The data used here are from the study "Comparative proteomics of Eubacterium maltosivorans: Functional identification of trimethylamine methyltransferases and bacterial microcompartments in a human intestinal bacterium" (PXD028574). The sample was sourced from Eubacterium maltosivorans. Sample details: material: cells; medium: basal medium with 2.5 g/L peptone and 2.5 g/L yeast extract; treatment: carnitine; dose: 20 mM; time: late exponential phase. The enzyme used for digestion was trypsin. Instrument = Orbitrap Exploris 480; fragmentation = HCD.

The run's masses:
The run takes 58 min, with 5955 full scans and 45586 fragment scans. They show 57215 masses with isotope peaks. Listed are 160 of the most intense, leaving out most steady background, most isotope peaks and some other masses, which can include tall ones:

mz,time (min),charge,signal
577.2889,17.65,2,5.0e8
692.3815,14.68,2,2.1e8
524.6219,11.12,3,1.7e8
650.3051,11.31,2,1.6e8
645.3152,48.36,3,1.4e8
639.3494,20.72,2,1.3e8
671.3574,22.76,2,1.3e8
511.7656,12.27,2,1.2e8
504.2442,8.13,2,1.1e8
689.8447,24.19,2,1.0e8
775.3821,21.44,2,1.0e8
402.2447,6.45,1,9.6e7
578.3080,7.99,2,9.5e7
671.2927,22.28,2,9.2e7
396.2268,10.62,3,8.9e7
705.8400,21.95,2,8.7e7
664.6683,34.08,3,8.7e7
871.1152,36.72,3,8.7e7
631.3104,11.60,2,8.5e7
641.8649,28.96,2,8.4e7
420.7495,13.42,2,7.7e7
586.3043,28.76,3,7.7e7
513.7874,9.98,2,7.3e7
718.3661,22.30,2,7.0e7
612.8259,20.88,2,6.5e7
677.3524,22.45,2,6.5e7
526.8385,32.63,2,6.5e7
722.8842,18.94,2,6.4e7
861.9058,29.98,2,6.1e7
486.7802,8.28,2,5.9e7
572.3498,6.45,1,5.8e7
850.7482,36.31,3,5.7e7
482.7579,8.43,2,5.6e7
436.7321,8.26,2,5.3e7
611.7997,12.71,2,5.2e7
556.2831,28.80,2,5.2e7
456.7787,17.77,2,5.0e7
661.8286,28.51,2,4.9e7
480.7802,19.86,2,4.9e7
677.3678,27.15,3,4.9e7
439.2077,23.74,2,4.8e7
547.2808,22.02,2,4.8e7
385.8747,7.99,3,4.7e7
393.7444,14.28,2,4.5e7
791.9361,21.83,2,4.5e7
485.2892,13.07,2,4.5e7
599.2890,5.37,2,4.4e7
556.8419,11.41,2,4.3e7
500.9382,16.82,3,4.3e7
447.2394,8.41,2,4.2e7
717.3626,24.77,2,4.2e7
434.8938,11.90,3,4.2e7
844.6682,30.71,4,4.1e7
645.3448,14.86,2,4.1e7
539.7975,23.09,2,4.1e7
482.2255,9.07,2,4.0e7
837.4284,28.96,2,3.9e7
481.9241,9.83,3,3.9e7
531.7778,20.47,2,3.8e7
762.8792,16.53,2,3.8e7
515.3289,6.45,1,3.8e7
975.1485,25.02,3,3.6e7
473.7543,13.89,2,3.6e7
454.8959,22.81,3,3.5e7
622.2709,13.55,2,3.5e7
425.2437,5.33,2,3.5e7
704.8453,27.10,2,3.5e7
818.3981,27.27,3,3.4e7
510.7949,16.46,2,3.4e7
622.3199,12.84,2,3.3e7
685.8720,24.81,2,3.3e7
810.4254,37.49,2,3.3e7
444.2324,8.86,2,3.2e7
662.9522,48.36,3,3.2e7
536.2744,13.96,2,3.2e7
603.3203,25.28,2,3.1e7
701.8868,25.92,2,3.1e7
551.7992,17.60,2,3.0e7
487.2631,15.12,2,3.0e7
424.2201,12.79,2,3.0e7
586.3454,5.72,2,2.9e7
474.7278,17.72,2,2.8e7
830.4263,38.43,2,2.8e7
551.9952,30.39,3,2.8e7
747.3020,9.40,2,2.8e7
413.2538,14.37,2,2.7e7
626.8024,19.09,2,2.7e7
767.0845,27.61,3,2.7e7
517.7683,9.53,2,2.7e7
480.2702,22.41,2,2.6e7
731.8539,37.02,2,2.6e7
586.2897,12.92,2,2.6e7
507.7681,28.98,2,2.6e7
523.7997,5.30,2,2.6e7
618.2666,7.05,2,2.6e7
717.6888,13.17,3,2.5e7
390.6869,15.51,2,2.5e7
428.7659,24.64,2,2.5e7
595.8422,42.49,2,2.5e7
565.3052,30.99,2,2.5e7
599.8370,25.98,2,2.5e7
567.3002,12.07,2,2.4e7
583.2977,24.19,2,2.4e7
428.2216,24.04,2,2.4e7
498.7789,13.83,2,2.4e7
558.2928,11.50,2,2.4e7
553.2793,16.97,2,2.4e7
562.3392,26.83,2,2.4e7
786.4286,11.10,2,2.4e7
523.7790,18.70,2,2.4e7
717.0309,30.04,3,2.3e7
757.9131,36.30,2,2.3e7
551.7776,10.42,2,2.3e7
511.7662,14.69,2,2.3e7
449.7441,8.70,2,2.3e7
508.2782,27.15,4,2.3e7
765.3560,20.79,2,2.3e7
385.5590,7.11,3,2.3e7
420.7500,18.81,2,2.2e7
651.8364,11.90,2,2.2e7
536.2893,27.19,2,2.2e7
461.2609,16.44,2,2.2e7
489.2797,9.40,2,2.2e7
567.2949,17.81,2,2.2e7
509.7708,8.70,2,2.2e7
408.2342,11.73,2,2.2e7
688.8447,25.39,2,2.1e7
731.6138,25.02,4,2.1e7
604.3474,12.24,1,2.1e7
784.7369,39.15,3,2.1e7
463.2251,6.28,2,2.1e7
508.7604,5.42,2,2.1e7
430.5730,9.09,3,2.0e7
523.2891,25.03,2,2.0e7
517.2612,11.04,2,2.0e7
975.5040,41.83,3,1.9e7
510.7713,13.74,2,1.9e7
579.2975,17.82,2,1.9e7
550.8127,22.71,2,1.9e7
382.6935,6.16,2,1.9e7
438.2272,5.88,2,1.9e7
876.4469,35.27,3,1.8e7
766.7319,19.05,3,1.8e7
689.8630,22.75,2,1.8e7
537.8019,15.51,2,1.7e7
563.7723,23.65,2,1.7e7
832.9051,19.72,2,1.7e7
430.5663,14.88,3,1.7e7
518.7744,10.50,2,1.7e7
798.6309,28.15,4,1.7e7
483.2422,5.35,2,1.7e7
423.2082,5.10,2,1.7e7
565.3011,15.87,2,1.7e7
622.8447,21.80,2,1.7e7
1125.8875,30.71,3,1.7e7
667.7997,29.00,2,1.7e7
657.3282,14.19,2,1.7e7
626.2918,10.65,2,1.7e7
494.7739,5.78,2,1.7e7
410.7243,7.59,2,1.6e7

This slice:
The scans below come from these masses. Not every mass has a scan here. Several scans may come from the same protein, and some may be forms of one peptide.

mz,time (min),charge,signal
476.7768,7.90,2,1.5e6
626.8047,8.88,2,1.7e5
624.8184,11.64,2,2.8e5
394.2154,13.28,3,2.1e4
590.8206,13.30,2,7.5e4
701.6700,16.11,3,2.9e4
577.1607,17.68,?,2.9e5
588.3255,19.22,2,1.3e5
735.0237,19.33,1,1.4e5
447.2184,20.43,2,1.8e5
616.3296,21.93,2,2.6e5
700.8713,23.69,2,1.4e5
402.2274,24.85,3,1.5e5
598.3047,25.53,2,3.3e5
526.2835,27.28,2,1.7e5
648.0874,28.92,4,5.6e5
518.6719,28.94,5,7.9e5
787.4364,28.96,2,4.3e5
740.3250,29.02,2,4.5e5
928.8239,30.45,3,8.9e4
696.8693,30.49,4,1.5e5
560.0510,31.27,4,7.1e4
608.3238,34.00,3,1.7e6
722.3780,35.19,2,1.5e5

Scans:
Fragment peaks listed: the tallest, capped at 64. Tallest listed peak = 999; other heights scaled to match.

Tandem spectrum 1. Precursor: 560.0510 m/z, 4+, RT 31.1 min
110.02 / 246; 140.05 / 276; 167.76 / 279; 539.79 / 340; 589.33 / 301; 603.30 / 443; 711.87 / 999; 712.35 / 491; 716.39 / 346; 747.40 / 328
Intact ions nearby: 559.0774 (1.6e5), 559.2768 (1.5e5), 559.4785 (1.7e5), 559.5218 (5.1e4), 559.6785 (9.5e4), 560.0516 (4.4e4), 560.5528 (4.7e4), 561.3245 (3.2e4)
Candidate peptides: {"QRPRPNVTEVMNVIGNVEGK": 0.90}
Protein: Ribose-phosphate pyrophosphokinase (prs, A0A4P9C7J1)
Peaks accounted for: 539.79 is b9++, 589.33 is b10++, 603.30 is y6, 711.87 is b12++, 716.39 is y7

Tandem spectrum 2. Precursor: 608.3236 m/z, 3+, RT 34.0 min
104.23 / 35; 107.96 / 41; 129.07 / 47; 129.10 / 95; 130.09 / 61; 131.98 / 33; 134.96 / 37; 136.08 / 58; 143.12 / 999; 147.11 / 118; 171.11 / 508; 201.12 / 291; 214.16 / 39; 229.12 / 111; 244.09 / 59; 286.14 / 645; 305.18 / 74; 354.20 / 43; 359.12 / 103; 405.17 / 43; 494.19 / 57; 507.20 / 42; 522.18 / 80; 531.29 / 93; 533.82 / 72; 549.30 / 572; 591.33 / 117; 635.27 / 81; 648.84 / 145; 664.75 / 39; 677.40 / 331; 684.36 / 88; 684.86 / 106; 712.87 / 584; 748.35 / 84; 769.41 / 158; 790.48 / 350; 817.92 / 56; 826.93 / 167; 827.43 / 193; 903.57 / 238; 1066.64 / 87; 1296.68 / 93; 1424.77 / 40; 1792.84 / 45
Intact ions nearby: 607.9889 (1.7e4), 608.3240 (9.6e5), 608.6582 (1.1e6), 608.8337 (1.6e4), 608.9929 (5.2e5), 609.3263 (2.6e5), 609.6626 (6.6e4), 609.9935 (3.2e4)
Candidate peptides: {"GLDLGADDYLIKPFSAK": 0.99}
Protein: Stage 0 sporulation protein A homolog (CPZ25_001670, A0A4P9C3X5)
Peaks accounted for: 129.07 is internal GA, 129.10 is y1-H2O, 130.09 is y1-NH3, 136.08 is imm. Y, 143.12 is a2, 147.11 is y1, 171.11 is b2, 201.12 is y2-NH3, 229.12 is internal LD, 244.09 is internal GAD, 286.14 is b3, 305.18 is y3, 359.12 is internal GADD, 531.29 is y5-H2O, 533.82 is y9++, 549.30 is y5, 591.33 is y10++, 648.84 is y11++, 677.40 is y6, 684.36 is y12++, 684.86 is y12++ 13C, 712.87 is y13++, 769.41 is y14++, 790.48 is y7, 817.92 is y15-H2O++, 826.93 is y15++, 827.43 is y15++ 13C, 903.57 is y8, 1066.64 is y9, 1296.68 is y11

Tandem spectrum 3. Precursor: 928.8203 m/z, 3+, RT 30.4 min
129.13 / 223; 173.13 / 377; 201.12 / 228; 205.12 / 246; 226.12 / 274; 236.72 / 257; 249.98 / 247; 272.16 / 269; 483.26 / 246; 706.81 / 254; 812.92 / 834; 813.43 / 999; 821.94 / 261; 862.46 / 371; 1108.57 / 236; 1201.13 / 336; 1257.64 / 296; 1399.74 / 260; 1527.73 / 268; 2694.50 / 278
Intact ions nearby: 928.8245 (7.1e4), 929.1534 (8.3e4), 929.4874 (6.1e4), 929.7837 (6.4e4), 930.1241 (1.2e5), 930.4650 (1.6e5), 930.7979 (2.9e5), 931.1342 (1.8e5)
Candidate peptides: {"SIALGKEQYGIPQKEETVYTNFIR": 0.90}
Protein: Flavodoxin family protein (CPZ25_007405, A0A4P9C6P8)
Peaks accounted for: 173.13 is a2, 201.12 is b2, 226.12 is internal PQ, 272.16 is b3, 812.92 is y13++, 813.43 is y6, 821.94 is b15++, 1399.74 is y11

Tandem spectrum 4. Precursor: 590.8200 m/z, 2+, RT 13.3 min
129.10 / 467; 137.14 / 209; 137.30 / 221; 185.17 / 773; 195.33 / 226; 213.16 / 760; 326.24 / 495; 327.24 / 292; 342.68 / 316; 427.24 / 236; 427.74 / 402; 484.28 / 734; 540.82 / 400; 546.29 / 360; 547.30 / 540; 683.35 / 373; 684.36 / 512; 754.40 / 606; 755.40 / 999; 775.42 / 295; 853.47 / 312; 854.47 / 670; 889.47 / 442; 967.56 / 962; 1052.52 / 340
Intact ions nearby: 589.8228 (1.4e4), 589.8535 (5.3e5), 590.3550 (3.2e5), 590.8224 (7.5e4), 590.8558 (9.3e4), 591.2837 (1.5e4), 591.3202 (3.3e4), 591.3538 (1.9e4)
Candidate peptides: {"KYNLSADTIR": 0.90}
Protein: MerR family transcriptional regulator (CPZ25_017905, A0A4V1GMF5)
Peaks accounted for: 775.42 is y7, 889.47 is y8, 1052.52 is y9

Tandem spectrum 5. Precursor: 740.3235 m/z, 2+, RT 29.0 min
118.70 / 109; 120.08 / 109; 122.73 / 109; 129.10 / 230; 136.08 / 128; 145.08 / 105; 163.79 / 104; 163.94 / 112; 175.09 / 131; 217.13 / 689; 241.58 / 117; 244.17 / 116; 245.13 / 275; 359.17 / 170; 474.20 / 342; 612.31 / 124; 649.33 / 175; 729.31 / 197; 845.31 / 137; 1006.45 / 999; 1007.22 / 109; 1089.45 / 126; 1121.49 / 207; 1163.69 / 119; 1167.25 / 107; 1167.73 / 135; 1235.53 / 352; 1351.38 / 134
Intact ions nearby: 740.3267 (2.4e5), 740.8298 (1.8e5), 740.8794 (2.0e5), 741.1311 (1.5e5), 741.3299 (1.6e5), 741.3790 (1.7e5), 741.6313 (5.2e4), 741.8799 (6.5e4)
Candidate peptides: {"PFNDPEMEELMK": 0.70}
Protein: 3-deoxy-7-phosphoheptulonate synthase (aroF, A0A4V1GMA9), if the peptide is right
Peaks accounted for: 120.08 is imm. F, 129.10 is y1-H2O, 217.13 is a2, 245.13 is b2, 359.17 is b3, 474.20 is b4, 649.33 is y5, 729.31 is internal PEMEEL, 1006.45 is y8, 1121.49 is y9, 1235.53 is y10

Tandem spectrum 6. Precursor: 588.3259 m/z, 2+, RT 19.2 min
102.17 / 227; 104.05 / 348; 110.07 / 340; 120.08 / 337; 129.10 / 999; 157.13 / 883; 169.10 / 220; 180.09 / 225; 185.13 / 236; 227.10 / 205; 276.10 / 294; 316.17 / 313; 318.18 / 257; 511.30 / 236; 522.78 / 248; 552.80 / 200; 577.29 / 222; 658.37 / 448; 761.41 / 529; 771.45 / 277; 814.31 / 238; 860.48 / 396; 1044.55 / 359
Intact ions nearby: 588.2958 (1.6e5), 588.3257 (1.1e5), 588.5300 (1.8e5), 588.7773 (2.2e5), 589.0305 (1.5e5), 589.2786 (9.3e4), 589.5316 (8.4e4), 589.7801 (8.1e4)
Candidate peptides: {"APFVAITGTNGK": 0.99}
Protein: UDP-N-acetylmuramoylalanine--D-glutamate ligase (murD, A0A2A5TG47)
Peaks accounted for: 120.08 is imm. F, 129.10 is y1-H2O, 169.10 is b2, 316.17 is b3, 318.18 is y3, 552.80 is y11++, 577.29 is y6, 761.41 is y8, 860.48 is y9
Probable second peptide in the scan: MGSEIFHNLK, charge 2, m/z 588.30; its peaks: 276.10 is b3, 511.30 is y4, 658.37 is y5, 771.45 is y6, 1044.55 is y9

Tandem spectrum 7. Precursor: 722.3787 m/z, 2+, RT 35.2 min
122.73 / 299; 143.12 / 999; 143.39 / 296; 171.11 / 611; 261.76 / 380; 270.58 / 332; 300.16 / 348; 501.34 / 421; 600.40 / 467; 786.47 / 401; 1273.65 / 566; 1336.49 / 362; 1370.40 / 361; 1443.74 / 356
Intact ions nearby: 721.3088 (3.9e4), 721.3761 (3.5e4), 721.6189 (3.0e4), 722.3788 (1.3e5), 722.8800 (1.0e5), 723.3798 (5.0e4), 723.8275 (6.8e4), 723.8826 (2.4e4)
Candidate peptides: {"AVEENDWVAALVK": 0.90}
Protein: Class I SAM-dependent methyltransferase (CPZ25_013880, A0A4P9CA92)
Peaks accounted for: 143.12 is a2, 171.11 is b2, 300.16 is b3, 501.34 is y5, 600.40 is y6, 1273.65 is y11

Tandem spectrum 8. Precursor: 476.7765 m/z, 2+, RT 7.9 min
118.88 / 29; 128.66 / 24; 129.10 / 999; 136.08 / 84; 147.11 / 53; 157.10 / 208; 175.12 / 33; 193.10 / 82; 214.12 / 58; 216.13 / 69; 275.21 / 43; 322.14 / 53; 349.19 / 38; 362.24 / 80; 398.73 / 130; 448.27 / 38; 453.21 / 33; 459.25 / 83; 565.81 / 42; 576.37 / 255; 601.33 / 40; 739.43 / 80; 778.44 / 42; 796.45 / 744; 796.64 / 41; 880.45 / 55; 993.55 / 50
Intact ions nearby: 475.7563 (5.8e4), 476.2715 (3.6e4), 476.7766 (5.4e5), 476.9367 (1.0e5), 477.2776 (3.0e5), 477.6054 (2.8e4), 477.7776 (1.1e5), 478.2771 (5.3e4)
Candidate peptides: {"GVGYTLSKK": 0.99}
Protein: Stage 0 sporulation protein A homolog (CPZ25_001670, A0A4P9C3X5)
Peaks accounted for: 129.10 is a2, 136.08 is imm. Y, 147.11 is y1, 157.10 is b2, 214.12 is b3, 216.13 is internal SK, 275.21 is y2, 322.14 is internal GYT, 362.24 is y3, 398.73 is y7++, 448.27 is y8++, 576.37 is y5, 739.43 is y6, 778.44 is y7-H2O, 796.45 is y7

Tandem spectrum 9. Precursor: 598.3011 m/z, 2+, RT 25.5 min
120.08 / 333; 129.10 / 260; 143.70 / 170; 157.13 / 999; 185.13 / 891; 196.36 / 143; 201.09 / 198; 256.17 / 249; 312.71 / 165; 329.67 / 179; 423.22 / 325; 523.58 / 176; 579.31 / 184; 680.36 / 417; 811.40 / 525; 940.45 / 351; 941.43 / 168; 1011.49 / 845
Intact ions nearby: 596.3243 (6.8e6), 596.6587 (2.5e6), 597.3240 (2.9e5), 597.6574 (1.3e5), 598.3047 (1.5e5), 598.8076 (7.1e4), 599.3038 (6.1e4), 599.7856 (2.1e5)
Candidate peptides: {"ALAEMTGVFEK": 0.90}
Protein: Flavodoxin family protein (CPZ25_007405, A0A4P9C6P8)
Peaks accounted for: 120.08 is imm. F, 129.10 is y1-H2O, 157.13 is a2, 185.13 is b2, 201.09 is internal AE, 256.17 is b3, 423.22 is y3, 579.31 is y5, 680.36 is y6, 811.40 is y7, 940.45 is y8, 1011.49 is y9

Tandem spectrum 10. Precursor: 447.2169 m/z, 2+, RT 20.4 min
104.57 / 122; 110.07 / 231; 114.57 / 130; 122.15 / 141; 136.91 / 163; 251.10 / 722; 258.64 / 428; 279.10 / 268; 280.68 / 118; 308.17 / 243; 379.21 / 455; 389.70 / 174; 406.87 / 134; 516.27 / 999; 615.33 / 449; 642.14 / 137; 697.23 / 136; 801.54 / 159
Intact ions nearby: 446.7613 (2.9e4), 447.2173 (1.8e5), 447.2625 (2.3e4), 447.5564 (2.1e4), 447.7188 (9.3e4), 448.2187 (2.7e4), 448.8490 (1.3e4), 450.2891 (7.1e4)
Candidate peptides: {"DYVHFGR": 0.98}
Protein: Ribose-phosphate pyrophosphokinase (prs, A0A4P9C7J1)
Peaks accounted for: 110.07 is imm. H, 251.10 is a2, 258.64 is y4++, 279.10 is b2, 308.17 is y5++, 379.21 is y3, 389.70 is y6++, 516.27 is y4, 615.33 is y5

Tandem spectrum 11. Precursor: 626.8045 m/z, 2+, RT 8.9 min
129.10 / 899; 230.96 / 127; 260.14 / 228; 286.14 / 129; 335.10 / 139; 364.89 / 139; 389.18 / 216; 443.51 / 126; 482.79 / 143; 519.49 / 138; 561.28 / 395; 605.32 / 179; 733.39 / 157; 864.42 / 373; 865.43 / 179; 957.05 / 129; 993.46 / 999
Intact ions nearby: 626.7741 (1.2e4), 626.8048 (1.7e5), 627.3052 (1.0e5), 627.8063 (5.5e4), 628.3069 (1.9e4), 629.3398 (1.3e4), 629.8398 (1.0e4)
Candidate peptides: {"MKEMQSTLER": 0.99}
Protein: MerR family transcriptional regulator (CPZ25_017905, A0A4V1GMF5)
Peaks accounted for: 260.14 is b2, 389.18 is b3, 561.28 is y9++, 605.32 is y5, 733.39 is y6, 864.42 is y7, 993.46 is y8

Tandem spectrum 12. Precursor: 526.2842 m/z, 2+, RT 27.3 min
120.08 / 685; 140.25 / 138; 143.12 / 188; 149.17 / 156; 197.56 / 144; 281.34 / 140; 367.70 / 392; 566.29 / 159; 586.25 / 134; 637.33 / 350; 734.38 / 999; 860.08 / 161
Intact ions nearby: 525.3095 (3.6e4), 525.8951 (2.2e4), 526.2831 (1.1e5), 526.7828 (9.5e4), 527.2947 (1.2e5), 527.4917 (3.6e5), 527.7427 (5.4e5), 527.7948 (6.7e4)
Candidate peptides: {"GLFPAVEYR": 0.90}
Protein: Class I SAM-dependent methyltransferase (CPZ25_013880, A0A4P9CA92)
Peaks accounted for: 120.08 is imm. F, 143.12 is a2, 367.70 is y6++, 566.29 is y4, 637.33 is y5, 734.38 is y6

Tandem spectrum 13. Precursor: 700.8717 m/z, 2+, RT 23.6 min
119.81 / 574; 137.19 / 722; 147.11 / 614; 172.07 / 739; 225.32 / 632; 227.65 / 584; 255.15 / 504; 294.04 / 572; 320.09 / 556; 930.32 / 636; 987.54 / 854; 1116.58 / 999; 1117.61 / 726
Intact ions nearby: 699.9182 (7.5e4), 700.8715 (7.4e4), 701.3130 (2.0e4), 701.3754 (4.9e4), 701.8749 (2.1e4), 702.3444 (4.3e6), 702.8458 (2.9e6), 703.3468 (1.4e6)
Candidate peptides: {"NGIETELVQVGNK": 0.90}
Protein: Flavodoxin family protein (CPZ25_007405, A0A4P9C6P8)
Peaks accounted for: 147.11 is y1, 172.07 is b2, 987.54 is y9, 1116.58 is y10

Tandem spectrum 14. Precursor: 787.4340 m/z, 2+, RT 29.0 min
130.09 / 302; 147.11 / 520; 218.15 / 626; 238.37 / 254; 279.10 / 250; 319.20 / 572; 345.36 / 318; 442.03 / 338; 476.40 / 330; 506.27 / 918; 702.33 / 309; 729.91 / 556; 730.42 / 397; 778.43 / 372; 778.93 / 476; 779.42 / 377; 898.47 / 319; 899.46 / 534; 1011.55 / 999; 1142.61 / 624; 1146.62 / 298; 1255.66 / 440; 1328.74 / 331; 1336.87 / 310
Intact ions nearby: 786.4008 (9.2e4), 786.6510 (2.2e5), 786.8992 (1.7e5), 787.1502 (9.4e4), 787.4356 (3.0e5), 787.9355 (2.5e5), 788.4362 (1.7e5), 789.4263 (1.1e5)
Candidate peptides: {"DRDITTPVLMLTAK": 0.99}
Protein: Stage 0 sporulation protein A homolog (CPZ25_001670, A0A4P9C3X5)
Peaks accounted for: 130.09 is y1-NH3, 147.11 is y1, 218.15 is y2, 319.20 is y3, 506.27 is b9++, 702.33 is b6, 729.91 is y13++, 778.43 is p-H2O++, 778.93 is p-NH3++, 898.47 is b8, 1011.55 is b9, 1142.61 is b10, 1255.66 is b11

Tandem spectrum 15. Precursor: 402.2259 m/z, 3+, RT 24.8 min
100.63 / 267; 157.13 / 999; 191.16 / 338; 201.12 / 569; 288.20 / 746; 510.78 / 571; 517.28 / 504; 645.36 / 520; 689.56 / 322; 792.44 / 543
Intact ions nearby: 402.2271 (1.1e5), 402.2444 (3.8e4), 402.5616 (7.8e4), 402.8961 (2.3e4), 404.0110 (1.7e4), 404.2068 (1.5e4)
Candidate peptides: {"AIDIFKNDLR": 0.99}
Protein: Class I SAM-dependent methyltransferase (CPZ25_013880, A0A4P9CA92)
Peaks accounted for: 157.13 is a2, 288.20 is y2, 510.78 is y8++, 517.28 is y4, 645.36 is y5, 792.44 is y6

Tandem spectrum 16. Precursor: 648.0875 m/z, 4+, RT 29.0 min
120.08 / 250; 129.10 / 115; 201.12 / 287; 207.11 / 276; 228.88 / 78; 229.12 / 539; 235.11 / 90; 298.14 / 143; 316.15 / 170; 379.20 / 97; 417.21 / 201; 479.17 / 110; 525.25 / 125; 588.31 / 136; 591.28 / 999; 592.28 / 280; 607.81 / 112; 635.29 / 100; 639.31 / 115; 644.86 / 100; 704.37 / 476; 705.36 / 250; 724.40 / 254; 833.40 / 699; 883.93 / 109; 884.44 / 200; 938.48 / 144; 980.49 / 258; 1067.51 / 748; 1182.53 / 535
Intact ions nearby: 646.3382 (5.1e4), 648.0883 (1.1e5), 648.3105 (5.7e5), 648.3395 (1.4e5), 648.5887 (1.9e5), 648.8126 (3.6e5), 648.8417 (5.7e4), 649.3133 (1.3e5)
Candidate peptides: {"RPDHEIKGEIISFEDVSFNTKK": 0.90}
Protein: Stage 0 sporulation protein A homolog (CPZ25_001670, A0A4P9C3X5)
Peaks accounted for: 120.08 is imm. F, 129.10 is y1-H2O, 588.31 is b10++, 607.81 is y10++, 635.29 is b5, 644.86 is b11++, 724.40 is y6, 883.93 is b15++, 884.44 is b15++ 13C, 938.48 is y8
Probable second peptide in the scan: IDSFELPDMTK, charge 2, m/z 648.31; its peaks: 229.12 is b2, 316.15 is b3, 379.20 is y3, 591.28 is y5, 704.37 is y6, 833.40 is y7, 1067.51 is y9, 1182.53 is y10

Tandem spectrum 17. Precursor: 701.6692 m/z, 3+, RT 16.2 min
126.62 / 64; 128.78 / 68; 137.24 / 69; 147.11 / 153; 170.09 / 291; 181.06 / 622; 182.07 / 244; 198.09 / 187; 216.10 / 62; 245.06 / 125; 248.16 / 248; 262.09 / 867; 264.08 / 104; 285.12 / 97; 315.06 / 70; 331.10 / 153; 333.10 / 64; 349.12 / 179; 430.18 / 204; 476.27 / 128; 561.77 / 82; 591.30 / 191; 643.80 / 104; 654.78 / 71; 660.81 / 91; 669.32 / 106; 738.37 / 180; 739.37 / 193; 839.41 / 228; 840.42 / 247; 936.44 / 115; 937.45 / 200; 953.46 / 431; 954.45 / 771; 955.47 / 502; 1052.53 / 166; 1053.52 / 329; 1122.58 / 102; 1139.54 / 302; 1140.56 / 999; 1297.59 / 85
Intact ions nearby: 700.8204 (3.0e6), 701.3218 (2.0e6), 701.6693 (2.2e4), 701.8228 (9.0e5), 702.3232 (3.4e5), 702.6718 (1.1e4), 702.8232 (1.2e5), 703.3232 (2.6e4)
Candidate peptides: no reliable match
Part of the spectrum fits: NM[Oxidation]SVNTFDEVTK, charge 2, m/z 700.82; its peaks: 147.11 is y1, 248.16 is y2, 262.09 is b2, 349.12 is b3, 476.27 is y4, 591.30 is y5, 738.37 is y6, 839.41 is y7, 953.46 is y8, 1052.53 is y9

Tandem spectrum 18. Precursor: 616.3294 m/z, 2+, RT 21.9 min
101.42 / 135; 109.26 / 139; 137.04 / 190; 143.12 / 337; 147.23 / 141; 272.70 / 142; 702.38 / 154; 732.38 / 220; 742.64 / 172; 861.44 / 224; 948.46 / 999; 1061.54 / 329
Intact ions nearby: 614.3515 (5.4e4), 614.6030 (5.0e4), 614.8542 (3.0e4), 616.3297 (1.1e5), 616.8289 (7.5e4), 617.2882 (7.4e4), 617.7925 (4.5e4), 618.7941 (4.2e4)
Candidate peptides: {"GIISEEEVISR": 0.90}
Protein: Linear primary-alkylsulfatase (CPZ25_003235, A0A4P9C6Q5)
Peaks accounted for: 143.12 is a2, 732.38 is y6, 861.44 is y7, 948.46 is y8, 1061.54 is y9

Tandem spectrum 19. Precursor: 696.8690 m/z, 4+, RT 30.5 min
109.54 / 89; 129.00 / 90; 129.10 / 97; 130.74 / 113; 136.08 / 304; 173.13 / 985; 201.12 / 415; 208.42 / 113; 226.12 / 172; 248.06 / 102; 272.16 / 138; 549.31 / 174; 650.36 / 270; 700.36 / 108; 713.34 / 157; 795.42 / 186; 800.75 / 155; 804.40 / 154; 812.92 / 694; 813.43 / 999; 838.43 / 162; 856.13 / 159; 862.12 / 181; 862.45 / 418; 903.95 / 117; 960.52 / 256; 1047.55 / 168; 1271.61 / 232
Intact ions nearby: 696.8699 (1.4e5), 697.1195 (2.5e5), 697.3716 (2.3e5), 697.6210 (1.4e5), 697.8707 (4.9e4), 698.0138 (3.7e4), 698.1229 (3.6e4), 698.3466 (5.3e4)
The same neutral mass as scan 3, at another charge and at about the same time. Recurring here: scan 3's b2, b3, y6 and y13++.
Candidate peptides: {"SIALGKEQYGIPQKEETVYTNFIR": 0.90}
Protein: Flavodoxin family protein (CPZ25_007405, A0A4P9C6P8)
Peaks accounted for: 136.08 is imm. Y, 173.13 is a2, 201.12 is b2, 226.12 is internal PQ, 272.16 is b3, 549.31 is y4, 650.36 is y5, 700.36 is y11++, 795.42 is y6-H2O, 800.75 is y20+++, 804.40 is y13-NH3++, 812.92 is y13++, 813.43 is y6, 838.43 is y21+++, 862.12 is y22+++, 862.45 is y22+++ 13C, 1047.55 is b10, 1271.61 is y10

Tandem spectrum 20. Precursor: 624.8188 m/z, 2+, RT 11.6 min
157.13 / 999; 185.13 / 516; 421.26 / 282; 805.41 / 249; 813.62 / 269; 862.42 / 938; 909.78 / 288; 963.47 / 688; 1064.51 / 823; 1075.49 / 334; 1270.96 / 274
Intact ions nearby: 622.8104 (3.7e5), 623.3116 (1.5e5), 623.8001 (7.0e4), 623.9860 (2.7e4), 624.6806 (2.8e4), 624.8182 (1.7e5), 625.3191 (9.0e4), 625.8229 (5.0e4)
Candidate peptides: {"ALTTGEEASIEK": 0.90}
Protein: Class I SAM-dependent methyltransferase (CPZ25_013880, A0A4P9CA92)
Peaks accounted for: 157.13 is a2, 185.13 is b2, 862.42 is y8, 963.47 is y9, 1064.51 is y10

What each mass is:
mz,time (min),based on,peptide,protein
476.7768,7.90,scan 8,GVGYTLSKK,Stage 0 sporulation protein A homolog (A0A4P9C3X5)
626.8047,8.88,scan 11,MKEMQSTLER,MerR family transcriptional regulator (A0A4V1GMF5)
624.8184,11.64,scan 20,ALTTGEEASIEK,Class I SAM-dependent methyltransferase (A0A4P9CA92)
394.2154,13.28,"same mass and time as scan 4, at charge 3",KYNLSADTIR,MerR family transcriptional regulator (A0A4V1GMF5)
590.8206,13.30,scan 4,KYNLSADTIR,MerR family transcriptional regulator (A0A4V1GMF5)
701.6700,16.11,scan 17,unassigned,-
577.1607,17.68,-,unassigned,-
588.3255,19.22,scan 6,APFVAITGTNGK,murD
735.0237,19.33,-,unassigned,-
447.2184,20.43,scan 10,DYVHFGR,prs
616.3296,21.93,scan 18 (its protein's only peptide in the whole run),GIISEEEVISR,Linear primary-alkylsulfatase (A0A4P9C6Q5) (rests on one peptide)
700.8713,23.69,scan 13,NGIETELVQVGNK,Flavodoxin family protein (A0A4P9C6P8)
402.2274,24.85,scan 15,AIDIFKNDLR,Class I SAM-dependent methyltransferase (A0A4P9CA92)
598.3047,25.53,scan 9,ALAEMTGVFEK,Flavodoxin family protein (A0A4P9C6P8)
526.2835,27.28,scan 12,GLFPAVEYR,Class I SAM-dependent methyltransferase (A0A4P9CA92)
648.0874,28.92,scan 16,RPDHEIKGEIISFEDVSFNTKK,Stage 0 sporulation protein A homolog (A0A4P9C3X5)
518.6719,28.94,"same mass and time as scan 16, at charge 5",RPDHEIKGEIISFEDVSFNTKK,Stage 0 sporulation protein A homolog (A0A4P9C3X5)
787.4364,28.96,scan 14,DRDITTPVLMLTAK,Stage 0 sporulation protein A homolog (A0A4P9C3X5)
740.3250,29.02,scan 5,PFNDPEMEELMK (uncertain),"aroF, if the peptide is right"
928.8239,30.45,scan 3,SIALGKEQYGIPQKEETVYTNFIR,Flavodoxin family protein (A0A4P9C6P8)
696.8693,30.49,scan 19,SIALGKEQYGIPQKEETVYTNFIR,Flavodoxin family protein (A0A4P9C6P8)
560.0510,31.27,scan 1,QRPRPNVTEVMNVIGNVEGK,prs
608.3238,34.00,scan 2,GLDLGADDYLIKPFSAK,Stage 0 sporulation protein A homolog (A0A4P9C3X5)
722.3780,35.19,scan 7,AVEENDWVAALVK,Class I SAM-dependent methyltransferase (A0A4P9CA92)

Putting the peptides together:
- Scans 1 and 10: 2 peptides of Ribose-phosphate pyrophosphokinase (prs, A0A4P9C7J1). These scans cover residues 197-216 and 302-308 of its 319 residues.
- Scans 2, 8, 14 and 16: 4 peptides of Stage 0 sporulation protein A homolog (CPZ25_001670, A0A4P9C3X5). These scans cover residues 68-81, 90-106, 118-139 and 214-222 of its 222 residues.
- Scans 3, 9, 13 and 19: 3 peptides of Flavodoxin family protein (CPZ25_007405, A0A4P9C6P8). These scans cover residues 19-42 and 182-205 of its 205 residues.
- Scans 4 and 11: 2 peptides of MerR family transcriptional regulator (CPZ25_017905, A0A4V1GMF5). These scans cover residues 9-18 and 95-104 of its 128 residues.
- Scans 7, 12, 15 and 20: 4 peptides of Class I SAM-dependent methyltransferase (CPZ25_013880, A0A4P9CA92). These scans cover residues 36-48, 197-205, 218-227 and 231-242 of its 268 residues.